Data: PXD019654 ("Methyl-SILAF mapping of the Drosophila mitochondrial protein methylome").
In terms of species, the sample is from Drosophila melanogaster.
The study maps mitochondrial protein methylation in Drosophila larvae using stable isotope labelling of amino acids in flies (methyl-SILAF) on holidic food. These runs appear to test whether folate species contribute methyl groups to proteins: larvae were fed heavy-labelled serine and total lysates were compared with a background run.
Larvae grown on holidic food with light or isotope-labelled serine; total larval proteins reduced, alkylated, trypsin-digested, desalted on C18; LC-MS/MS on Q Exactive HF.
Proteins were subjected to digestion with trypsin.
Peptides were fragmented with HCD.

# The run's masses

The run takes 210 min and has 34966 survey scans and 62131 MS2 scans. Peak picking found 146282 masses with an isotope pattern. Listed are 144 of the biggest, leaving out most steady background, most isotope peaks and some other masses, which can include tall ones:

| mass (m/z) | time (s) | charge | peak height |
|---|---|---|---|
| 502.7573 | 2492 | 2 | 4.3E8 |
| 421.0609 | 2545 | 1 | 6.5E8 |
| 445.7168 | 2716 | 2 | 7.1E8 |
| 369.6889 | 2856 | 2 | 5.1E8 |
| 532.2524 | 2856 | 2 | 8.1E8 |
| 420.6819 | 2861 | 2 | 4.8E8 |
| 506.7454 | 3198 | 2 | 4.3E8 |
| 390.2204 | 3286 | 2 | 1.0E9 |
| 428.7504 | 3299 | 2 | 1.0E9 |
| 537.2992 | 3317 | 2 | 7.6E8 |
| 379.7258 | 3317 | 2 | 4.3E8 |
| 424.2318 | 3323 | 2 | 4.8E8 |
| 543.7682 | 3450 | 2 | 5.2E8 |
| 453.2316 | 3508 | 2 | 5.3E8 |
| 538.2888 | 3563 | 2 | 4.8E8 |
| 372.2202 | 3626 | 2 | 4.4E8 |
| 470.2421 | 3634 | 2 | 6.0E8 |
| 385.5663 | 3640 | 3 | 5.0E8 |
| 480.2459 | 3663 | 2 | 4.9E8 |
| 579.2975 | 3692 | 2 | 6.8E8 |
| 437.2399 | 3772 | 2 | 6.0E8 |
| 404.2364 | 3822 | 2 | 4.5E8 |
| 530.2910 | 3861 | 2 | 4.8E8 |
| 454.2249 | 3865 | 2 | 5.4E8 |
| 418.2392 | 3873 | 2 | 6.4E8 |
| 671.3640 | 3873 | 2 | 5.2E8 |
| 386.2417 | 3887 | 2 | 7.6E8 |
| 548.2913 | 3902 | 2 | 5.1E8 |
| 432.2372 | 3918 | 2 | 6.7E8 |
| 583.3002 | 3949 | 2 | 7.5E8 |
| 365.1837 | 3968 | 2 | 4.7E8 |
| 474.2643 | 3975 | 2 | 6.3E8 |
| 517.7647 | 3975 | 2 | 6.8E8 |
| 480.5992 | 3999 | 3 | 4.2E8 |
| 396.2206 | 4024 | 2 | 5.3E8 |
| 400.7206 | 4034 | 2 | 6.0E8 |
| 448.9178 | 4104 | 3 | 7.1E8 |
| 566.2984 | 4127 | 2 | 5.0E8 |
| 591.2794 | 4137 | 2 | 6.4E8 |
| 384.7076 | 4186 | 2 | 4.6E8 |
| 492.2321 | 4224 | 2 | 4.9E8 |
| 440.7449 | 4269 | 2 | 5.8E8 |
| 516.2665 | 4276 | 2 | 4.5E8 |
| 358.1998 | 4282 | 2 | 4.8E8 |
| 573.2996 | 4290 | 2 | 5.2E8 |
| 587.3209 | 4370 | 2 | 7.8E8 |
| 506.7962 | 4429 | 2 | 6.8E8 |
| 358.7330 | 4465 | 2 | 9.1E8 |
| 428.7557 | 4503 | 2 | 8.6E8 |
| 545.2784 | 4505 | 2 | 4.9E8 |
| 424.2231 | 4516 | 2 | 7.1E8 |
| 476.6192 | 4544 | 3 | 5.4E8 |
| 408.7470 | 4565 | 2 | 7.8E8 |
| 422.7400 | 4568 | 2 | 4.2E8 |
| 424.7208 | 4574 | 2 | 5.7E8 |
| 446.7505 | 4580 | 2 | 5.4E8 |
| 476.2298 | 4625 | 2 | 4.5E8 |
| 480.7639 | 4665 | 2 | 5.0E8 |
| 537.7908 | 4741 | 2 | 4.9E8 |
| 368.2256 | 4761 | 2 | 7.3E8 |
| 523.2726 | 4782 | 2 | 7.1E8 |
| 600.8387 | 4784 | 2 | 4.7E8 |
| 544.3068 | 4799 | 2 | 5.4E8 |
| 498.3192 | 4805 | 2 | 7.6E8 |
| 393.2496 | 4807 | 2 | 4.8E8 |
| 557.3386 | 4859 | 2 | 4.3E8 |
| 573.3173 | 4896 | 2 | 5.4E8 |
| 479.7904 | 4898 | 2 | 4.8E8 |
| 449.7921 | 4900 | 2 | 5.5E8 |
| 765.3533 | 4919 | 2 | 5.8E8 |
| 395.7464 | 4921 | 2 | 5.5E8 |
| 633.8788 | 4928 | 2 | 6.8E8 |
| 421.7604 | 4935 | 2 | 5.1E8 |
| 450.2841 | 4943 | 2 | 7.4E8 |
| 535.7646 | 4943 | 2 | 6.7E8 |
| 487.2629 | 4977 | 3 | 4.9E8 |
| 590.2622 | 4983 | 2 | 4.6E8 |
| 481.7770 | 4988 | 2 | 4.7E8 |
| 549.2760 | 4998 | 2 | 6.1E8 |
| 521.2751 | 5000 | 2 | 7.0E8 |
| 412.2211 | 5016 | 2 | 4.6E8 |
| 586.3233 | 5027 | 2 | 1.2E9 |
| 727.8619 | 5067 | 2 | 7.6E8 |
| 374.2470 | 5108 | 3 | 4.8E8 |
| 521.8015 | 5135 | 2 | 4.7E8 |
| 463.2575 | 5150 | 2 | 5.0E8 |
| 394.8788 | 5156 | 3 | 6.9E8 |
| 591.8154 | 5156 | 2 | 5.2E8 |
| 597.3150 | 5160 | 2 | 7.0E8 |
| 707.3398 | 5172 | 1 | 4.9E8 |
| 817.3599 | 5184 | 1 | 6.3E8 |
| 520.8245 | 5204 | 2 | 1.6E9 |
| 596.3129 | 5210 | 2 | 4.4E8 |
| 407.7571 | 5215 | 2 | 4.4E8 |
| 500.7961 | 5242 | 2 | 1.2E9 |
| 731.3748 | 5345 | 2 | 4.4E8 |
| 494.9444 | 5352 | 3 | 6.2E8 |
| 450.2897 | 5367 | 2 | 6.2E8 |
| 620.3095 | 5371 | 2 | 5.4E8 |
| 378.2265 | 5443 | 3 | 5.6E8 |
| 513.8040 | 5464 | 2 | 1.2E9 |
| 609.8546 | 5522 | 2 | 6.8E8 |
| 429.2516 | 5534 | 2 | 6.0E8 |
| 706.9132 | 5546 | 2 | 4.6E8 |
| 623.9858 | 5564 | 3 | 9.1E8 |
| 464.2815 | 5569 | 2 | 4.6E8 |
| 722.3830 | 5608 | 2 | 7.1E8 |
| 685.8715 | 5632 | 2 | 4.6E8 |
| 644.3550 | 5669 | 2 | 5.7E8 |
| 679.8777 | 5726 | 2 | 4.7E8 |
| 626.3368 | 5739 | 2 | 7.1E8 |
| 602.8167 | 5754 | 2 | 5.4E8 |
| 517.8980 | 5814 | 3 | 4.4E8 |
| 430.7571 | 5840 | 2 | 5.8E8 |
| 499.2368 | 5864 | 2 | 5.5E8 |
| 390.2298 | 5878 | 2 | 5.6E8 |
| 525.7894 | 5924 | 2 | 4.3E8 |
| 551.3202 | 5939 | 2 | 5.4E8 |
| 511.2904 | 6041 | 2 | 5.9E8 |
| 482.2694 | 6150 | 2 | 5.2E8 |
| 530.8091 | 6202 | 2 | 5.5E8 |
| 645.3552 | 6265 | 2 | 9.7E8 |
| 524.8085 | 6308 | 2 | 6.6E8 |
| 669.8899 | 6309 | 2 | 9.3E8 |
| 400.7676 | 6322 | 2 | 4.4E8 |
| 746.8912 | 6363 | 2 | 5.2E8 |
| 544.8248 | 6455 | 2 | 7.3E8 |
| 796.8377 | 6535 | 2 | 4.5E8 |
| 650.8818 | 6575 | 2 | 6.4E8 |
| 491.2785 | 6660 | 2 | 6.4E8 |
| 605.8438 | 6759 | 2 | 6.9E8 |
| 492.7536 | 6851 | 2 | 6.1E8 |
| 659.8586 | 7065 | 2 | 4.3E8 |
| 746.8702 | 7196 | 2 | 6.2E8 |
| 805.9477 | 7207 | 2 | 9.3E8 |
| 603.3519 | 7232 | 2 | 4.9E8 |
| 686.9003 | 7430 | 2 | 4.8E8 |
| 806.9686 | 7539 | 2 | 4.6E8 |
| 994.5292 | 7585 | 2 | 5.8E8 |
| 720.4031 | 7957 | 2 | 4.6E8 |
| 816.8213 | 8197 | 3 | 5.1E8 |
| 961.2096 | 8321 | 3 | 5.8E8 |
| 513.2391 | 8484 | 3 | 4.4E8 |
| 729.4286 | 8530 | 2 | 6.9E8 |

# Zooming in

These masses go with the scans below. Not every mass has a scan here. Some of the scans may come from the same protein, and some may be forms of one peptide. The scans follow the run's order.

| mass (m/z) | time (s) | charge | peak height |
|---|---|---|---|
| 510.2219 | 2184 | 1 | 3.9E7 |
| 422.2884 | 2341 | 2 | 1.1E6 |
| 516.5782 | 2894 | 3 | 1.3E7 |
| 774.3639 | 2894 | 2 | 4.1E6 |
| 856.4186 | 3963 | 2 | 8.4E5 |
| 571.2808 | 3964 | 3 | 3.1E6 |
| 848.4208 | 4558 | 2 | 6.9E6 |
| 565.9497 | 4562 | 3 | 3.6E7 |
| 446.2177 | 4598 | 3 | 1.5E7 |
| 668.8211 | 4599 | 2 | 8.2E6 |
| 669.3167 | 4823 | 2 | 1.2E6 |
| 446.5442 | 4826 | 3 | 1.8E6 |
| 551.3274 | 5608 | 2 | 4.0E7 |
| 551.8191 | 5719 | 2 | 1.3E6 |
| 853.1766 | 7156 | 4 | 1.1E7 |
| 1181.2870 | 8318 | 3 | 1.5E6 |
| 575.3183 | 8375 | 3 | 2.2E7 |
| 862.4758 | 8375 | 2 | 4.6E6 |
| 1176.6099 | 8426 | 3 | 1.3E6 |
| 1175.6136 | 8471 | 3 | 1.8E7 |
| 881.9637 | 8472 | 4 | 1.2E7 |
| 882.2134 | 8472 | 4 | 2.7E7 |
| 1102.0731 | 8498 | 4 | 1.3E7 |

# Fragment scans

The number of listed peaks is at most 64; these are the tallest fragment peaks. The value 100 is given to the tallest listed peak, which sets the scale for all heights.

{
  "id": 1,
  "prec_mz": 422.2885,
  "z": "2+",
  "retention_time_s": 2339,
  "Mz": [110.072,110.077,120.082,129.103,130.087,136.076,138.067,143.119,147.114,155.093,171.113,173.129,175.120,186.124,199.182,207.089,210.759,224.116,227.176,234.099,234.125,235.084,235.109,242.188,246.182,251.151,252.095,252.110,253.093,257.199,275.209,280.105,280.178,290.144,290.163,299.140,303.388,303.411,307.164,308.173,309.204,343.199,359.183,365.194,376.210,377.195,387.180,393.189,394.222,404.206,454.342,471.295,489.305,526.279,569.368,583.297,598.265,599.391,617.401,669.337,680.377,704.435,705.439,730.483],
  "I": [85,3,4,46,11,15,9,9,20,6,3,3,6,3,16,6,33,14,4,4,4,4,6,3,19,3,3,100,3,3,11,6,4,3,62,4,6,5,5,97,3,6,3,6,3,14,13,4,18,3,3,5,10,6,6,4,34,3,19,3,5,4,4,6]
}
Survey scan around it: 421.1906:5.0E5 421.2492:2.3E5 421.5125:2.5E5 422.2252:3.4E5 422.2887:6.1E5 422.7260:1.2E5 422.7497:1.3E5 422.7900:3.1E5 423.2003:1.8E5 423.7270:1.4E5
Possible peptides: {"LLKVDKK": "fairly confident"}
What each peak is: y1-18 = 129.103; y1-17 = 130.087; y1 = 147.114; a2 = 199.182; b2 = 227.176; y2-18 = 257.199; y2 = 275.209; y5^2 = 309.204; b4 = 454.342; y4-18 = 471.295; y4 = 489.305; b5 = 569.368; y5-18 = 599.391; y5 = 617.401; y6 = 730.483

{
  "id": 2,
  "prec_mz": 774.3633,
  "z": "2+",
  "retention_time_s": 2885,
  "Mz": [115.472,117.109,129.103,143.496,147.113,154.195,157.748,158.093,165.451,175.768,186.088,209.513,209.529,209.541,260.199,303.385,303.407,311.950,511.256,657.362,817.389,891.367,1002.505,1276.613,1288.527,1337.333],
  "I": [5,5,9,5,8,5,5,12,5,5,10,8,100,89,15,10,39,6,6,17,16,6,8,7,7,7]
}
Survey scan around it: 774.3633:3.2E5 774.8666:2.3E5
Possible peptides: {"NASDSAGKC(+57.02)PANDLK": "fairly confident"}
What each peak is: y1-18 = 129.103; y1 = 147.113; a2 = 158.093; b2 = 186.088; y2 = 260.199; internal PANDL = 511.256; y6 = 657.362; y7 = 817.389; b9 = 891.367; y9 = 1002.505; b13 = 1288.527

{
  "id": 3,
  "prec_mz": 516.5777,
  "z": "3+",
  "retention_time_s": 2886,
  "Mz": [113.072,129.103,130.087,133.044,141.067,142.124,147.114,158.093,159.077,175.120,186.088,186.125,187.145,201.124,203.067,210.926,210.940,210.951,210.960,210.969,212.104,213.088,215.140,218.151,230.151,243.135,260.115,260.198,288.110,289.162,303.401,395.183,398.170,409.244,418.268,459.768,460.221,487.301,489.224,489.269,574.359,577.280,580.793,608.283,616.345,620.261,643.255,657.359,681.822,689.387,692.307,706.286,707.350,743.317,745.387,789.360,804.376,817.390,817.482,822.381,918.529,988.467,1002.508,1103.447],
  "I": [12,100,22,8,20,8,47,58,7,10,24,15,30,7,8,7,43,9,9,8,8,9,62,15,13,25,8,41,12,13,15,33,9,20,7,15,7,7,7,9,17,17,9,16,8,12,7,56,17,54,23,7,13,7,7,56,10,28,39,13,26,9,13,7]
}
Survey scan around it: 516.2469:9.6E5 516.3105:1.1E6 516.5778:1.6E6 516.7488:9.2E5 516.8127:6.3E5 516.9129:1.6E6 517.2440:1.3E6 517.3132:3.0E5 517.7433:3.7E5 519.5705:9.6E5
The same neutral mass as scan 2, in a different charge state and at about the same time. Recurring here: scan 2's b2, y1, y2, y6, y7 and y9.
Possible peptides: {"NASDSAGKC(+57.02)PANDLK": "confident"}
What each peak is: y1-18 = 129.103; y1-17 = 130.087; C(cam) immonium = 133.044; y1 = 147.114; a2 = 158.093; b2 = 186.088; y2 = 260.198; internal PAND = 398.170; y4 = 489.269; y11^2 = 580.793; y6 = 657.359; y13^2 = 681.822; b14-18^2 = 692.307; y7 = 817.390; y9 = 1002.508
Apparently also in the isolation window: ITKDGVTVAK, 2+, precursor 516.31. Ions: b2 = 215.140; y2 = 218.151; y4 = 418.268; y6 = 574.359; y7 = 689.387; y8 = 817.482; y9 = 918.529

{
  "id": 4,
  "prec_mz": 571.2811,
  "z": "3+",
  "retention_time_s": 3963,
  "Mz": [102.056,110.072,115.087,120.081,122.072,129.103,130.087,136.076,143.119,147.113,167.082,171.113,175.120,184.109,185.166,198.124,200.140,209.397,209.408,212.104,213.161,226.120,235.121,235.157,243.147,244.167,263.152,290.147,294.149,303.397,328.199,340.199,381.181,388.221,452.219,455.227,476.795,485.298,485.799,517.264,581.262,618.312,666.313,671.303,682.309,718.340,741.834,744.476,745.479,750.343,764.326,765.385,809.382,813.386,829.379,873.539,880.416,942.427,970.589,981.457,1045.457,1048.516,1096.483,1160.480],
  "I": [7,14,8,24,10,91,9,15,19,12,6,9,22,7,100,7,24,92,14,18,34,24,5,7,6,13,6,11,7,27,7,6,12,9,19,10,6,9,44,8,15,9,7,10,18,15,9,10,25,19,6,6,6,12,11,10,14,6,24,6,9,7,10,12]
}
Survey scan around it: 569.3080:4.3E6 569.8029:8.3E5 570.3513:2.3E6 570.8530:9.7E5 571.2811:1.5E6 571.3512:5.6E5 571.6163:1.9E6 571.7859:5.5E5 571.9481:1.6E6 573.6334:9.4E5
Possible peptides: {"VLPNKDSEFTEASM(+15.99)K": "confident"}
What each peak is: E immonium = 102.056; F immonium = 120.081; y1-18 = 129.103; y1-17 = 130.087; y1 = 147.113; a2 = 185.166; b2 = 213.161; y2 = 294.149; internal PNK = 340.199; y3 = 381.181; y4-64 = 388.221; y4 = 452.219; internal PNKD = 455.227; y5-64 = 517.264; y5 = 581.262; y6-64 = 618.312; internal PNKDSE = 671.303; y6 = 682.309; y13-64^2 = 718.340; y13-17^2 = 741.834; y13^2 = 750.343; y7-64 = 765.385; y7 = 829.379; y9-64 = 981.457; y9 = 1045.457; y10-64 = 1096.483; y10 = 1160.480

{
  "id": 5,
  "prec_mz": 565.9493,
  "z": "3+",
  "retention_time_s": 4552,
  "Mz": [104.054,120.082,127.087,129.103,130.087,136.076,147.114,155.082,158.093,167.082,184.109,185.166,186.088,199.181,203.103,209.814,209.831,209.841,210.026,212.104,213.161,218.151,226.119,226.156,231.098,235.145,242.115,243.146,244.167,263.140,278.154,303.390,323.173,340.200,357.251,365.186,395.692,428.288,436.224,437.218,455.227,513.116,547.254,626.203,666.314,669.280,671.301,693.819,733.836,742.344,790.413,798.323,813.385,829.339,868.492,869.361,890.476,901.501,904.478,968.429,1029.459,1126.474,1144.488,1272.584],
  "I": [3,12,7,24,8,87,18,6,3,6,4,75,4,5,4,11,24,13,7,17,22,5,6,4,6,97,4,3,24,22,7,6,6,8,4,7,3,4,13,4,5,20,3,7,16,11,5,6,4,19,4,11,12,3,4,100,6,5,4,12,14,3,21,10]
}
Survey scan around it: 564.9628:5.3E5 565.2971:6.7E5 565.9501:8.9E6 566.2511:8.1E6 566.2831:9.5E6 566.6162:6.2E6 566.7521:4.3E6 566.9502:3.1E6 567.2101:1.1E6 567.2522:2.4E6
Compared with scan 4, this peptide measures about 16.00 Da lighter. Recurring here: scan 4's b2 and y1. Shifted by that mass: that scan's y2 to 278.154, y3 to 365.186, y4 to 436.224, y6 to 666.314, y7 to 813.385.
Possible peptides: {"VLPNKDSEFTEASMK": "confident"}
What each peak is: M immonium = 104.054; F immonium = 120.082; y1-18 = 129.103; y1-17 = 130.087; y1 = 147.114; a2 = 185.166; b2 = 213.161; y2 = 278.154; internal PNK = 340.200; y3 = 365.186; y4 = 436.224; internal PNKD = 455.227; y5-18 = 547.254; y6 = 666.314; internal PNKDSE = 671.301; y12^2 = 693.819; y13-17^2 = 733.836; y13^2 = 742.344; y7 = 813.385; y9 = 1029.459; y10-18 = 1126.474; y10 = 1144.488; y11 = 1272.584

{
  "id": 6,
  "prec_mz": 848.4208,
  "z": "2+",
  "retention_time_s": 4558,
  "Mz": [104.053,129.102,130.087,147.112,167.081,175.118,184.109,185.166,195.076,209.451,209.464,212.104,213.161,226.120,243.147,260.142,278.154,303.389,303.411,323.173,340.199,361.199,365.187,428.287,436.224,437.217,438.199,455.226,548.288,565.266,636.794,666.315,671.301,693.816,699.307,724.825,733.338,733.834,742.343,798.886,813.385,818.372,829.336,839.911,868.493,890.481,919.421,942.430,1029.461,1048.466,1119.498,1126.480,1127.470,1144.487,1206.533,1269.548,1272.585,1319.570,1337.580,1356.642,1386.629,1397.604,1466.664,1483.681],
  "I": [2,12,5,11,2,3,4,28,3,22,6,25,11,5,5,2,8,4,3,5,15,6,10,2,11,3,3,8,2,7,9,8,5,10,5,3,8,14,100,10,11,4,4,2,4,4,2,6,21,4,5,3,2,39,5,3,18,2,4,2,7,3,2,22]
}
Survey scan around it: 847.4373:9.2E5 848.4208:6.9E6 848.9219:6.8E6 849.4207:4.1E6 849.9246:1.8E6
The same neutral mass as scan 5, in a different charge state and at about the same time. Shared peaks include scan 5's y4, y6, y7, y9, y10, y11, y12^2 and y13^2.
Possible peptides: {"VLPNKDSEFTEASMK": "confident"}
What each peak is: M immonium = 104.053; y1-18 = 129.102; y1-17 = 130.087; y1 = 147.112; internal PN-28 = 184.109; a2 = 185.166; internal PN = 212.104; b2 = 213.161; internal NK = 243.147; y2-18 = 260.142; y2 = 278.154; internal PNK = 340.199; y3 = 365.187; y4 = 436.224; internal PNKD = 455.226; y5 = 565.266; y11^2 = 636.794; y6 = 666.315; internal PNKDSE = 671.301; y12^2 = 693.816; y13-18^2 = 733.338; y13-17^2 = 733.834; y13^2 = 742.343; y14^2 = 798.886; y7 = 813.385; precursor-17^2 = 839.911; y8 = 942.430; y9 = 1029.461; y10-18 = 1126.480; y10-17 = 1127.470; y10 = 1144.487; y11 = 1272.585; y12 = 1386.629; y13-17 = 1466.664; y13 = 1483.681

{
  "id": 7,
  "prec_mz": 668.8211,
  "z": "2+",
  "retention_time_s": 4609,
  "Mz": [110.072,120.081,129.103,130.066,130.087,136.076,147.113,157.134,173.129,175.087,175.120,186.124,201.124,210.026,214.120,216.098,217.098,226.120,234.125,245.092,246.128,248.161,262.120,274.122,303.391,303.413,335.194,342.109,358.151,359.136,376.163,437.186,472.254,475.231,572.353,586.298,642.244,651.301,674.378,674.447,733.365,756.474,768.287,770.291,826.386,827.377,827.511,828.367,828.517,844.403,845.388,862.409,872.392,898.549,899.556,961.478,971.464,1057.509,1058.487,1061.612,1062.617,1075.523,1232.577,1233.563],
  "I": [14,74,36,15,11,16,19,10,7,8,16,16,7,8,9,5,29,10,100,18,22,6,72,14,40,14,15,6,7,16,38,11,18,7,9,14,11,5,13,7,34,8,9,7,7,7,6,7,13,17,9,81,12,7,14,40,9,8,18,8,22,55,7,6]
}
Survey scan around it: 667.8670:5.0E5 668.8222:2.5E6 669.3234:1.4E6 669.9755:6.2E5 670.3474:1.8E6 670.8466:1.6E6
Possible peptides: {"NFNVEFNHSTK": "confident"}
What each peak is: H immonium = 110.072; F immonium = 120.081; y1-18 = 129.103; y1-17 = 130.087; y1 = 147.113; internal NV-28 = 186.124; internal NV = 214.120; a2 = 234.125; b2-17 = 245.092; y2 = 248.161; b2 = 262.120; y3 = 335.194; b3-18 = 358.151; b3-17 = 359.136; b3 = 376.163; y4 = 472.254; b4 = 475.231; y5 = 586.298; y6 = 733.365; y7-18 = 844.403; y7-17 = 845.388; y7 = 862.409; y8 = 961.478; y9-18 = 1057.509; y9-17 = 1058.487; y9 = 1075.523

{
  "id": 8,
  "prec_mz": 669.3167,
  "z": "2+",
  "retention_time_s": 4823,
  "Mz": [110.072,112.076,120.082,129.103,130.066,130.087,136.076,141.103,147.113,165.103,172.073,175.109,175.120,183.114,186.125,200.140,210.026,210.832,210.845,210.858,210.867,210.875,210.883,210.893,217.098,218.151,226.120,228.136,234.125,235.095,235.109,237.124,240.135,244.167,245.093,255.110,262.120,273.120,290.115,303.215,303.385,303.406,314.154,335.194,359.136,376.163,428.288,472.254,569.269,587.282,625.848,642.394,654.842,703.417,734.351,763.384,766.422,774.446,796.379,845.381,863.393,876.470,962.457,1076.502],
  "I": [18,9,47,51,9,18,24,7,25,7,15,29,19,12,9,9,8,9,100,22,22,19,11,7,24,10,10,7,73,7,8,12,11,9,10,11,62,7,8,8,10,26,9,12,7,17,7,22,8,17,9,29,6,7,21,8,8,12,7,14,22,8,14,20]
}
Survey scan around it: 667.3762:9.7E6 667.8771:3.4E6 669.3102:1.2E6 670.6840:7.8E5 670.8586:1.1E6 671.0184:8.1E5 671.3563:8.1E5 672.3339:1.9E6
Against scan 7, this peptide measures about 0.99 Da heavier. Recurring here: that scan's b2, b3, y1, y3 and y4. Shifted by that mass: scan 7's y5 to 587.282, y6 to 734.351, y7 to 863.393, y8 to 962.457, y9 to 1076.502.
Possible peptides: {"NFNVEFN(+0.98)HSTK": "confident"}
What each peak is: H immonium = 110.072; F immonium = 120.082; y1-18 = 129.103; y1-17 = 130.087; y1 = 147.113; a2 = 234.125; b2-17 = 245.093; b2 = 262.120; y3 = 335.194; b3-17 = 359.136; b3 = 376.163; y4 = 472.254; y5-18 = 569.269; y5 = 587.282; y6 = 734.351; y7-18 = 845.381; y7 = 863.393; y8 = 962.457; y9 = 1076.502

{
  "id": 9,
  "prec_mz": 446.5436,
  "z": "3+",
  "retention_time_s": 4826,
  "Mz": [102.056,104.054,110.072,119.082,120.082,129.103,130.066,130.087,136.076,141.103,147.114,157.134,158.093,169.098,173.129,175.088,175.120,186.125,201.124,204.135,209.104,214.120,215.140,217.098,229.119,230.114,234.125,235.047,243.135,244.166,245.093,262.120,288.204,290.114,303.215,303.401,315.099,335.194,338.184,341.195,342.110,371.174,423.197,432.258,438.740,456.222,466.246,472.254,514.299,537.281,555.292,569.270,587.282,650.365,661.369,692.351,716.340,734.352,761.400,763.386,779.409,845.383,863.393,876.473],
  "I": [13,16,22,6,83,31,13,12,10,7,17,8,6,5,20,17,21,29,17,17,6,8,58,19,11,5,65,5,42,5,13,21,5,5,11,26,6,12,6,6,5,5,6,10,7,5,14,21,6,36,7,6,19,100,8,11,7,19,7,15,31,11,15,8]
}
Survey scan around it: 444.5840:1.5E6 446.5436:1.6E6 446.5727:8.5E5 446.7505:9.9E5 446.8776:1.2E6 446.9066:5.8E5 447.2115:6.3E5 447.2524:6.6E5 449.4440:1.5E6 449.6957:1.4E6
The same neutral mass as scan 8, in a different charge state and at about the same time. Recurring here: scan 8's b2, y1, y3, y4, y5, y6 and y7.
Possible peptides: {"NFNVEFN(+0.98)HSTK": "confident"}
What each peak is: E immonium = 102.056; H immonium = 110.072; F immonium = 120.082; y1-18 = 129.103; y1-17 = 130.087; y1 = 147.114; a2 = 234.125; b2-17 = 245.093; b2 = 262.120; y3 = 335.194; y7-18^2 = 423.197; y4 = 472.254; y5-18 = 569.270; y5 = 587.282; y6-18 = 716.340; y6 = 734.352; y7-18 = 845.383; y7 = 863.393

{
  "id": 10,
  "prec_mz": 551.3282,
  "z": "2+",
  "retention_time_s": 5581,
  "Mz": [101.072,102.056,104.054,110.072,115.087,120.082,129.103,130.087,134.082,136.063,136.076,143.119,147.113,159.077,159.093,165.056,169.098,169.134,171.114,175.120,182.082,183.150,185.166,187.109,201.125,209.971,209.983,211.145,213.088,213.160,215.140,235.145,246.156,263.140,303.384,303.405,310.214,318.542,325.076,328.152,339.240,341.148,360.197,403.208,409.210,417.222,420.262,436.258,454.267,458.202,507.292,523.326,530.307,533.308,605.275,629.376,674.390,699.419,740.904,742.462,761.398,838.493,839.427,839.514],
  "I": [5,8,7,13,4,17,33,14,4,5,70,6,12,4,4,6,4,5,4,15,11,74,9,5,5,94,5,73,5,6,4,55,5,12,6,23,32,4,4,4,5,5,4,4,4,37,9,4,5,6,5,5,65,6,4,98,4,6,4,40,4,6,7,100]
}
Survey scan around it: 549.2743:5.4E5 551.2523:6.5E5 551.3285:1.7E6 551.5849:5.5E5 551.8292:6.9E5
Possible peptides: {"VYPLVIGNAR": "confident"}
What each peak is: Y immonium = 136.076; internal IG-28 = 143.119; internal IG = 171.114; y1 = 175.120; internal PL-28 = 183.150; internal LV-28 = 185.166; internal PL = 211.145; internal LV = 213.160; a2 = 235.145; y2 = 246.156; b2 = 263.140; internal PLV = 310.214; b3 = 360.197; y4 = 417.222; y8^2 = 420.262; y5 = 530.307; y6 = 629.376; b8-18 = 838.493; y8 = 839.514

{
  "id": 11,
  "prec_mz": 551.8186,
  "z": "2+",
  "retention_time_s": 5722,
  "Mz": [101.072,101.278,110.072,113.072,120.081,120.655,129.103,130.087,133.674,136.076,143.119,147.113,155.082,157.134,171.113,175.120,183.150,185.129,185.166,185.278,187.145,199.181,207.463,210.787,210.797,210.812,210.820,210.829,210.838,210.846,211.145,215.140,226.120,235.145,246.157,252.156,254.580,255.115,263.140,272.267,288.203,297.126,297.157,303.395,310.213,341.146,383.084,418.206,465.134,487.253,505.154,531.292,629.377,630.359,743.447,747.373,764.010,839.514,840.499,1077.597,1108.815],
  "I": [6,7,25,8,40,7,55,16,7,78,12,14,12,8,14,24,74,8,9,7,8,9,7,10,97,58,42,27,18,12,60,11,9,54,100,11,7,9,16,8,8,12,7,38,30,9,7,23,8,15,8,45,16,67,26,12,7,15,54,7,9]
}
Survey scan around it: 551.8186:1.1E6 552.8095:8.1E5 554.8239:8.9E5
Compared with scan 10, this peptide measures about 0.98 Da heavier. The peaks in common include scan 10's b2, y1 and y2. Shifted by that mass: scan 10's y4 to 418.206, y5 to 531.292, y6 to 630.359, y8 to 840.499.
Possible peptides: {"VYPLVIGN(+0.98)AR": "confident"}
What each peak is: Y immonium = 136.076; y1 = 175.120; a2 = 235.145; y2 = 246.157; b2 = 263.140; internal PLV = 310.213; y4 = 418.206; y5 = 531.292; y6 = 630.359; y7 = 743.447; y8 = 840.499

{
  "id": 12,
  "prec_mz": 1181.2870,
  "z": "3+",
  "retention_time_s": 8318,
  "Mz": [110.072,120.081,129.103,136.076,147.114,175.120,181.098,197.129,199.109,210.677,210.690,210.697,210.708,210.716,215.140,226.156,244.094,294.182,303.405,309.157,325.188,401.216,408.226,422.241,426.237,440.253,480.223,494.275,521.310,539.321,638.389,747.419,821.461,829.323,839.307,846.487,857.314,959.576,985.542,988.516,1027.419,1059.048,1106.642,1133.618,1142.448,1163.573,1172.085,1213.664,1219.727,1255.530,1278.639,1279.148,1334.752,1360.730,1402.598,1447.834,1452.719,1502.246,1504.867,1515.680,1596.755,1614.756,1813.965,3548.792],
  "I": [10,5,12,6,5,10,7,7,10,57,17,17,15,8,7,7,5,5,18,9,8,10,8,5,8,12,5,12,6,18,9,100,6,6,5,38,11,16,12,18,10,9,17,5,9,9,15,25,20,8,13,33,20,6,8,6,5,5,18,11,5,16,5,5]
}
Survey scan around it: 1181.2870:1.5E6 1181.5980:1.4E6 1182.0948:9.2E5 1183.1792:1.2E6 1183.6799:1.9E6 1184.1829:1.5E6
Possible peptides: {"VPAGTIVSM(+15.99)IPIN(+0.98)SLYSEEYFPKPTEFLPER": "leaning", "VPAGTIVSM(+15.99)IPINSLYSEEYFPKPTEFLPER isolated at M+1": "doubtful"}
What each peak is (first sequence): F immonium = 120.081; Y immonium = 136.076; y1 = 175.120; b2 = 197.129; b4 = 325.188; y3 = 401.216; b5-18 = 408.226; b5 = 426.237; internal PAGTI = 440.253; b6-18 = 521.310; b6 = 539.321; b7 = 638.389; b10 = 985.542; y8 = 988.516; y10 = 1213.664; y11 = 1360.730; y24^2 = 1452.719; y25^2 = 1502.246

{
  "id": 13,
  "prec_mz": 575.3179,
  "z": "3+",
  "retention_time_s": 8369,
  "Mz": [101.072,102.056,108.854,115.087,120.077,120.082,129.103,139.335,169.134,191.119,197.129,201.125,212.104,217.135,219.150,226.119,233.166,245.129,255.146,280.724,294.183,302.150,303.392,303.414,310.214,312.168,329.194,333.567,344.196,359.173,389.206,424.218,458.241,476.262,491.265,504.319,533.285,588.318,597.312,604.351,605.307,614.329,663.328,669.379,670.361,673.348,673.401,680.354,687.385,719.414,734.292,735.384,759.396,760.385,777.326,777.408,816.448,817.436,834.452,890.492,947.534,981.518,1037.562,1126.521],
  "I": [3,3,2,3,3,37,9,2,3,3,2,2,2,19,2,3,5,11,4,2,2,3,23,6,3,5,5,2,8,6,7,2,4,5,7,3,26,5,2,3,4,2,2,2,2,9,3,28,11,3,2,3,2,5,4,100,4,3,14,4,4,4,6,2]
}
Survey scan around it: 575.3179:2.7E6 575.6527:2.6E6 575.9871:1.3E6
Possible peptides: {"TKNPFVFLPFGFGPR": "confident"}
What each peak is: F immonium = 120.082; internal NP = 212.104; internal PF-28 = 217.135; internal PF = 245.129; y2-17 = 255.146; internal PFG = 302.150; y3-17 = 312.168; y3 = 329.194; b3 = 344.196; internal NPF = 359.173; y7^2 = 389.206; b4-17 = 424.218; internal NPFV = 458.241; y4 = 476.262; internal PFVF = 491.265; y5 = 533.285; b5 = 588.318; internal PFVFL = 604.351; y6-17 = 663.328; b6-18 = 669.379; b6-17 = 670.361; y6 = 680.354; b6 = 687.385; y7-17 = 760.385; y7 = 777.408; b7-18 = 816.448; b7 = 834.452; y8 = 890.492; b8 = 947.534; y9 = 1037.562

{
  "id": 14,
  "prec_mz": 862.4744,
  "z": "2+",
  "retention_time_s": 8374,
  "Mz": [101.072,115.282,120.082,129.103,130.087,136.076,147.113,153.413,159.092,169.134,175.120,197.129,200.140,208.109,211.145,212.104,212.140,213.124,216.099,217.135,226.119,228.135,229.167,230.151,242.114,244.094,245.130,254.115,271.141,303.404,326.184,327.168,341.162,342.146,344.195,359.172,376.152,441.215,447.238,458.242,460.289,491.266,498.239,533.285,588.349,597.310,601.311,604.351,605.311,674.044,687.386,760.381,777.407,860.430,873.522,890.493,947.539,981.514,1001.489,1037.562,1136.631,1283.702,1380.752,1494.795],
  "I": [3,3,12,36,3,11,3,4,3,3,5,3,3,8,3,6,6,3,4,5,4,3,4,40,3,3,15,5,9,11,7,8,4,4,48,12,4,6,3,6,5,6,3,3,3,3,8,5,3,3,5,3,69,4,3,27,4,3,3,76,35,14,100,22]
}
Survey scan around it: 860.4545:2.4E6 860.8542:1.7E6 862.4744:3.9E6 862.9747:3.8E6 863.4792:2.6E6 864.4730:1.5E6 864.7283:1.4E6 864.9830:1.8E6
The same neutral mass as scan 13, at another charge and at about the same time. The peaks in common include scan 13's b3, b6, b8, y5, y7, y8 and y9.
Possible peptides: {"TKNPFVFLPFGFGPR": "confident"}
What each peak is: F immonium = 120.082; y1 = 175.120; internal LP = 211.145; internal NP = 212.104; b2-18 = 212.140; b2-17 = 213.124; internal PF-28 = 217.135; b2 = 230.151; internal PF = 245.130; b3-18 = 326.184; b3-17 = 327.168; b3 = 344.195; internal NPF = 359.172; internal NPFV = 458.242; internal PFVF = 491.266; y5 = 533.285; internal PFVFL = 604.351; b6 = 687.386; y7-17 = 760.381; y7 = 777.407; y8 = 890.493; b8 = 947.539; y9 = 1037.562; y10 = 1136.631; y11 = 1283.702; y12 = 1380.752; y13 = 1494.795

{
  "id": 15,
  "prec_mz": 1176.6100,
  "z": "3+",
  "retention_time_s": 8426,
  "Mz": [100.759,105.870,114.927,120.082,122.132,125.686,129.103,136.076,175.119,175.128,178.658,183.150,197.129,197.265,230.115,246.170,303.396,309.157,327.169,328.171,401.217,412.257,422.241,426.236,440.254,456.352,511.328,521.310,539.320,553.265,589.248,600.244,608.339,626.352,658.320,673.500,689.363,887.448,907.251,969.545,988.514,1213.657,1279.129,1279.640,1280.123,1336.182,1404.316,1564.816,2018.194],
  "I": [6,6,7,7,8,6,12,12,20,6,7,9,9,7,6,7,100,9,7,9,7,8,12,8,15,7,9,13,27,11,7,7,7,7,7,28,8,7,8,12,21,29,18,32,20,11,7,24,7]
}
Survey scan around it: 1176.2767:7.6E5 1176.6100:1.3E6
Possible peptides: {"VPAGTIVSMIPIN(+0.98)SLYSEEYFPKPTEFLPER isolated at M+2": "fairly confident"}
What each peak is: F immonium = 120.082; Y immonium = 136.076; y1 = 175.119; b2 = 197.129; internal AGT = 230.115; internal PAGT = 327.169; y3 = 401.217; b5 = 426.236; internal PAGTI = 440.254; a6 = 511.328; b6-18 = 521.310; b6 = 539.320; b10 = 969.545; y8 = 988.514; y10 = 1213.657; y21^2 = 1279.129; y21^2+i = 1279.640

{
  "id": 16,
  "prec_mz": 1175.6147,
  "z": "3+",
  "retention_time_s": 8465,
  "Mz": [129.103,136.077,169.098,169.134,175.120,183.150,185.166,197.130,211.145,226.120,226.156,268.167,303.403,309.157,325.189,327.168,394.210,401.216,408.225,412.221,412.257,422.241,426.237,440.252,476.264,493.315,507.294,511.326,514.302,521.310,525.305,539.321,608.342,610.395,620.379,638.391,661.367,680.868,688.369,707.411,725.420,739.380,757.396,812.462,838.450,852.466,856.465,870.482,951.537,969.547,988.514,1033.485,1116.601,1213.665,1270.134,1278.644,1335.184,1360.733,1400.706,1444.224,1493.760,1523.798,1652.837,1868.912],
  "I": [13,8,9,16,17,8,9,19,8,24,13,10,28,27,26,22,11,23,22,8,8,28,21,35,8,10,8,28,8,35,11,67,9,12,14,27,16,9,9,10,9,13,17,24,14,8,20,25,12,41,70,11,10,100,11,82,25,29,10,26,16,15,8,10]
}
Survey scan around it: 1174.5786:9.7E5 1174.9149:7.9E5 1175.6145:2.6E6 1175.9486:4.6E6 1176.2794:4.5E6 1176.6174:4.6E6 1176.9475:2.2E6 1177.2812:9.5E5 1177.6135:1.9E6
Possible peptides: {"VPAGTIVSMIPINSLYSEEYFPKPTEFLPER": "confident"}
What each peak is: Y immonium = 136.077; internal PA = 169.098; a2 = 169.134; y1 = 175.120; internal IP-28 = 183.150; b2 = 197.130; internal IP = 211.145; internal PAG = 226.120; internal PK = 226.156; b3 = 268.167; b4 = 325.189; internal PAGT = 327.168; y3 = 401.216; b5-18 = 408.225; internal PINS = 412.221; b5 = 426.237; internal PAGTI = 440.252; a6 = 511.326; y4 = 514.302; b6-18 = 521.310; internal PINSL = 525.305; b6 = 539.321; a7 = 610.395; b7-18 = 620.379; b7 = 638.391; y5 = 661.367; y11^2 = 680.868; internal PINSLY = 688.369; b8-18 = 707.411; b8 = 725.420; b9-18 = 838.450; b9 = 856.465; b10-18 = 951.537; b10 = 969.547; y8 = 988.514; y9 = 1116.601; y10 = 1213.665; y21-17^2 = 1270.134; y21^2 = 1278.644; y22^2 = 1335.184; y11 = 1360.733; y23^2 = 1400.706; y24^2 = 1444.224; y25^2 = 1493.760; y12 = 1523.798; y13 = 1652.837; y15 = 1868.912

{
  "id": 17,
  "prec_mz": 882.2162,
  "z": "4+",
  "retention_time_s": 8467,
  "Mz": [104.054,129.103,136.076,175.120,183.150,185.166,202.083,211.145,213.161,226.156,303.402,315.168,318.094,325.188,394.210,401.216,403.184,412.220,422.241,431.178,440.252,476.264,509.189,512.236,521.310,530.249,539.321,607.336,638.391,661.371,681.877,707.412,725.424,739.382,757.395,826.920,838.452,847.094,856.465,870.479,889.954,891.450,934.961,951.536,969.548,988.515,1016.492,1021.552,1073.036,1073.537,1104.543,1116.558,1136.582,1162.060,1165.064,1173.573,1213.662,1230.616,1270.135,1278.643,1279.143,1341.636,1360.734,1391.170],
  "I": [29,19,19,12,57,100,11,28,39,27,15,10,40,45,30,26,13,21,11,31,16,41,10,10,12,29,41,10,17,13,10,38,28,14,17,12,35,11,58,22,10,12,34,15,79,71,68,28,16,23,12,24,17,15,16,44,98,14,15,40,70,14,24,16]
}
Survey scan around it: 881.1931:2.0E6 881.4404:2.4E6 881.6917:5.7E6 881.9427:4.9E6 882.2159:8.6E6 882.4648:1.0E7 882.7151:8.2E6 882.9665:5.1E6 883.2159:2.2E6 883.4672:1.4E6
Possible peptides: {"VPAGTIVSMIPINSLYSEEYFPKPTEFLPER isolated at M+1": "fairly confident"}
What each peak is: M immonium = 104.054; Y immonium = 136.076; y1 = 175.120; internal IP-28 = 183.150; internal IV-28 = 185.166; internal NS = 202.083; internal IP = 211.145; internal IV = 213.161; internal PK = 226.156; internal INS = 315.168; b4 = 325.188; y3 = 401.216; internal PINS = 412.220; internal PAGTI = 440.252; internal YSEE = 509.189; b6-18 = 521.310; b6 = 539.321; y10^2 = 607.336; b7 = 638.391; y5 = 661.371; b8-18 = 707.412; b8 = 725.424; y13^2 = 826.920; b9-18 = 838.452; b9 = 856.465; y15^2 = 934.961; b10-18 = 951.536; b10 = 969.548; y8 = 988.515; y16^2 = 1016.492; y17^2 = 1073.036; y17^2+i = 1073.537; y18^2 = 1116.558; y19-17^2 = 1165.064; y19^2 = 1173.573; y10 = 1213.662; y21-17^2 = 1270.135; y21^2 = 1278.643; y21^2+i = 1279.143; y11 = 1360.734

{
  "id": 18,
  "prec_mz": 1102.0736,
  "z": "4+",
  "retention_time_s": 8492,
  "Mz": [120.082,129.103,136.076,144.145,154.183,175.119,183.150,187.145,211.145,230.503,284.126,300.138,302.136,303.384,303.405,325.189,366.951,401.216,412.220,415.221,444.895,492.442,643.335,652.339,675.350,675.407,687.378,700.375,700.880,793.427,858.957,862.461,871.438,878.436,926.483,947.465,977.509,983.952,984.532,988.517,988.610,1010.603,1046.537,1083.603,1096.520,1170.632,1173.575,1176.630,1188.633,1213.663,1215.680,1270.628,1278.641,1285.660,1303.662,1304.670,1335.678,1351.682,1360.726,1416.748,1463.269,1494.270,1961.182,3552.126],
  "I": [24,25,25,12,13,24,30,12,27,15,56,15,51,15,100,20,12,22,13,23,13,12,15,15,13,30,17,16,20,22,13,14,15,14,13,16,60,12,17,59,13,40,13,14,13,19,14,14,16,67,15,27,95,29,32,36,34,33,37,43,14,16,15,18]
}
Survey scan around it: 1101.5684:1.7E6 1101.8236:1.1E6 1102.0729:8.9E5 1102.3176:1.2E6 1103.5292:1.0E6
Possible peptides: {"DSVISGYRVPAGTIVSMIPINSLYSEEYFPKPTEFLPER isolated at M+3": "fairly confident"}
What each peak is: F immonium = 120.082; Y immonium = 136.076; y1 = 175.119; internal IP-28 = 183.150; internal IP = 211.145; b3-18 = 284.126; b3 = 302.136; internal PIN = 325.189; y3 = 401.216; internal PINS = 412.220; b4 = 415.221; b13-18^2 = 643.335; b13^2 = 652.339; b14-17^2 = 700.375; b14-17^2+i = 700.880; b8 = 878.436; b9 = 977.509; y8 = 988.517; y19^2 = 1173.575; y10 = 1213.663; y21^2 = 1278.641; b13-18 = 1285.660; b13 = 1303.662; b13+i = 1304.670; y11 = 1360.726; b14 = 1416.748

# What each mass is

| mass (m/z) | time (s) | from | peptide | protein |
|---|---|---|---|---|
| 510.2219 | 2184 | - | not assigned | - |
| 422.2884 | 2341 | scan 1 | LLKVDKK | Cyp12a5 |
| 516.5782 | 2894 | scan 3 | NASDSAGKC(+57.02)PANDLK | Cyp12a5 |
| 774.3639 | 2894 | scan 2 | NASDSAGKC(+57.02)PANDLK | Cyp12a5 |
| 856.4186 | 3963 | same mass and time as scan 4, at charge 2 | VLPNKDSEFTEASM(+15.99)K | Cyp12a5 |
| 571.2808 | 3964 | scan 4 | VLPNKDSEFTEASM(+15.99)K | Cyp12a5 |
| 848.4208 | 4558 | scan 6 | VLPNKDSEFTEASMK | Cyp12a5 |
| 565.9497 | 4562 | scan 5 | VLPNKDSEFTEASMK | Cyp12a5 |
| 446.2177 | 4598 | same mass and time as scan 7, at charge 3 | NFNVEFNHSTK | Cyp12a5 |
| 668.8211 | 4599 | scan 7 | NFNVEFNHSTK | Cyp12a5 |
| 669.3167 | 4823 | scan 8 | NFNVEFN(+0.98)HSTK | Cyp12a5 |
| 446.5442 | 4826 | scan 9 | NFNVEFN(+0.98)HSTK | Cyp12a5 |
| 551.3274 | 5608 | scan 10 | VYPLVIGNAR | Cyp12a5 |
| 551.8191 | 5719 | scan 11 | VYPLVIGN(+0.98)AR | Cyp12a5 |
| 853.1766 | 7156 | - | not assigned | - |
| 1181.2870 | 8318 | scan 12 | VPAGTIVSM(+15.99)IPIN(+0.98)SLYSEEYFPKPTEFLPER (uncertain) | Cyp12a5 |
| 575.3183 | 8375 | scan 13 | TKNPFVFLPFGFGPR | Cyp12a5 |
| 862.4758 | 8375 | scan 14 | TKNPFVFLPFGFGPR | Cyp12a5 |
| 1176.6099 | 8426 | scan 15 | VPAGTIVSMIPIN(+0.98)SLYSEEYFPKPTEFLPER isolated at M+2 | Cyp12a5 |
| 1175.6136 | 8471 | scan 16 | VPAGTIVSMIPINSLYSEEYFPKPTEFLPER | Cyp12a5 |
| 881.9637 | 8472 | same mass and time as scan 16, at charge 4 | VPAGTIVSMIPINSLYSEEYFPKPTEFLPER | Cyp12a5 |
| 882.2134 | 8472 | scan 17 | VPAGTIVSMIPINSLYSEEYFPKPTEFLPER isolated at M+1 | Cyp12a5 |
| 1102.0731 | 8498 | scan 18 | DSVISGYRVPAGTIVSMIPINSLYSEEYFPKPTEFLPER isolated at M+3 | Cyp12a5 |

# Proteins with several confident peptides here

- Scans 1, 2, 3, 4, 5, 6, 7, 8, 9, 10, 11, 12, 13, 14, 15, 16, 17 and 18: 8 peptides of Probable cytochrome P450 12a5, mitochondrial (Cyp12a5, Q9VE01). These scans cover residues 315-321, 366-380, 395-404, 409-447, 451-480 and 502-512 of its 536 residues.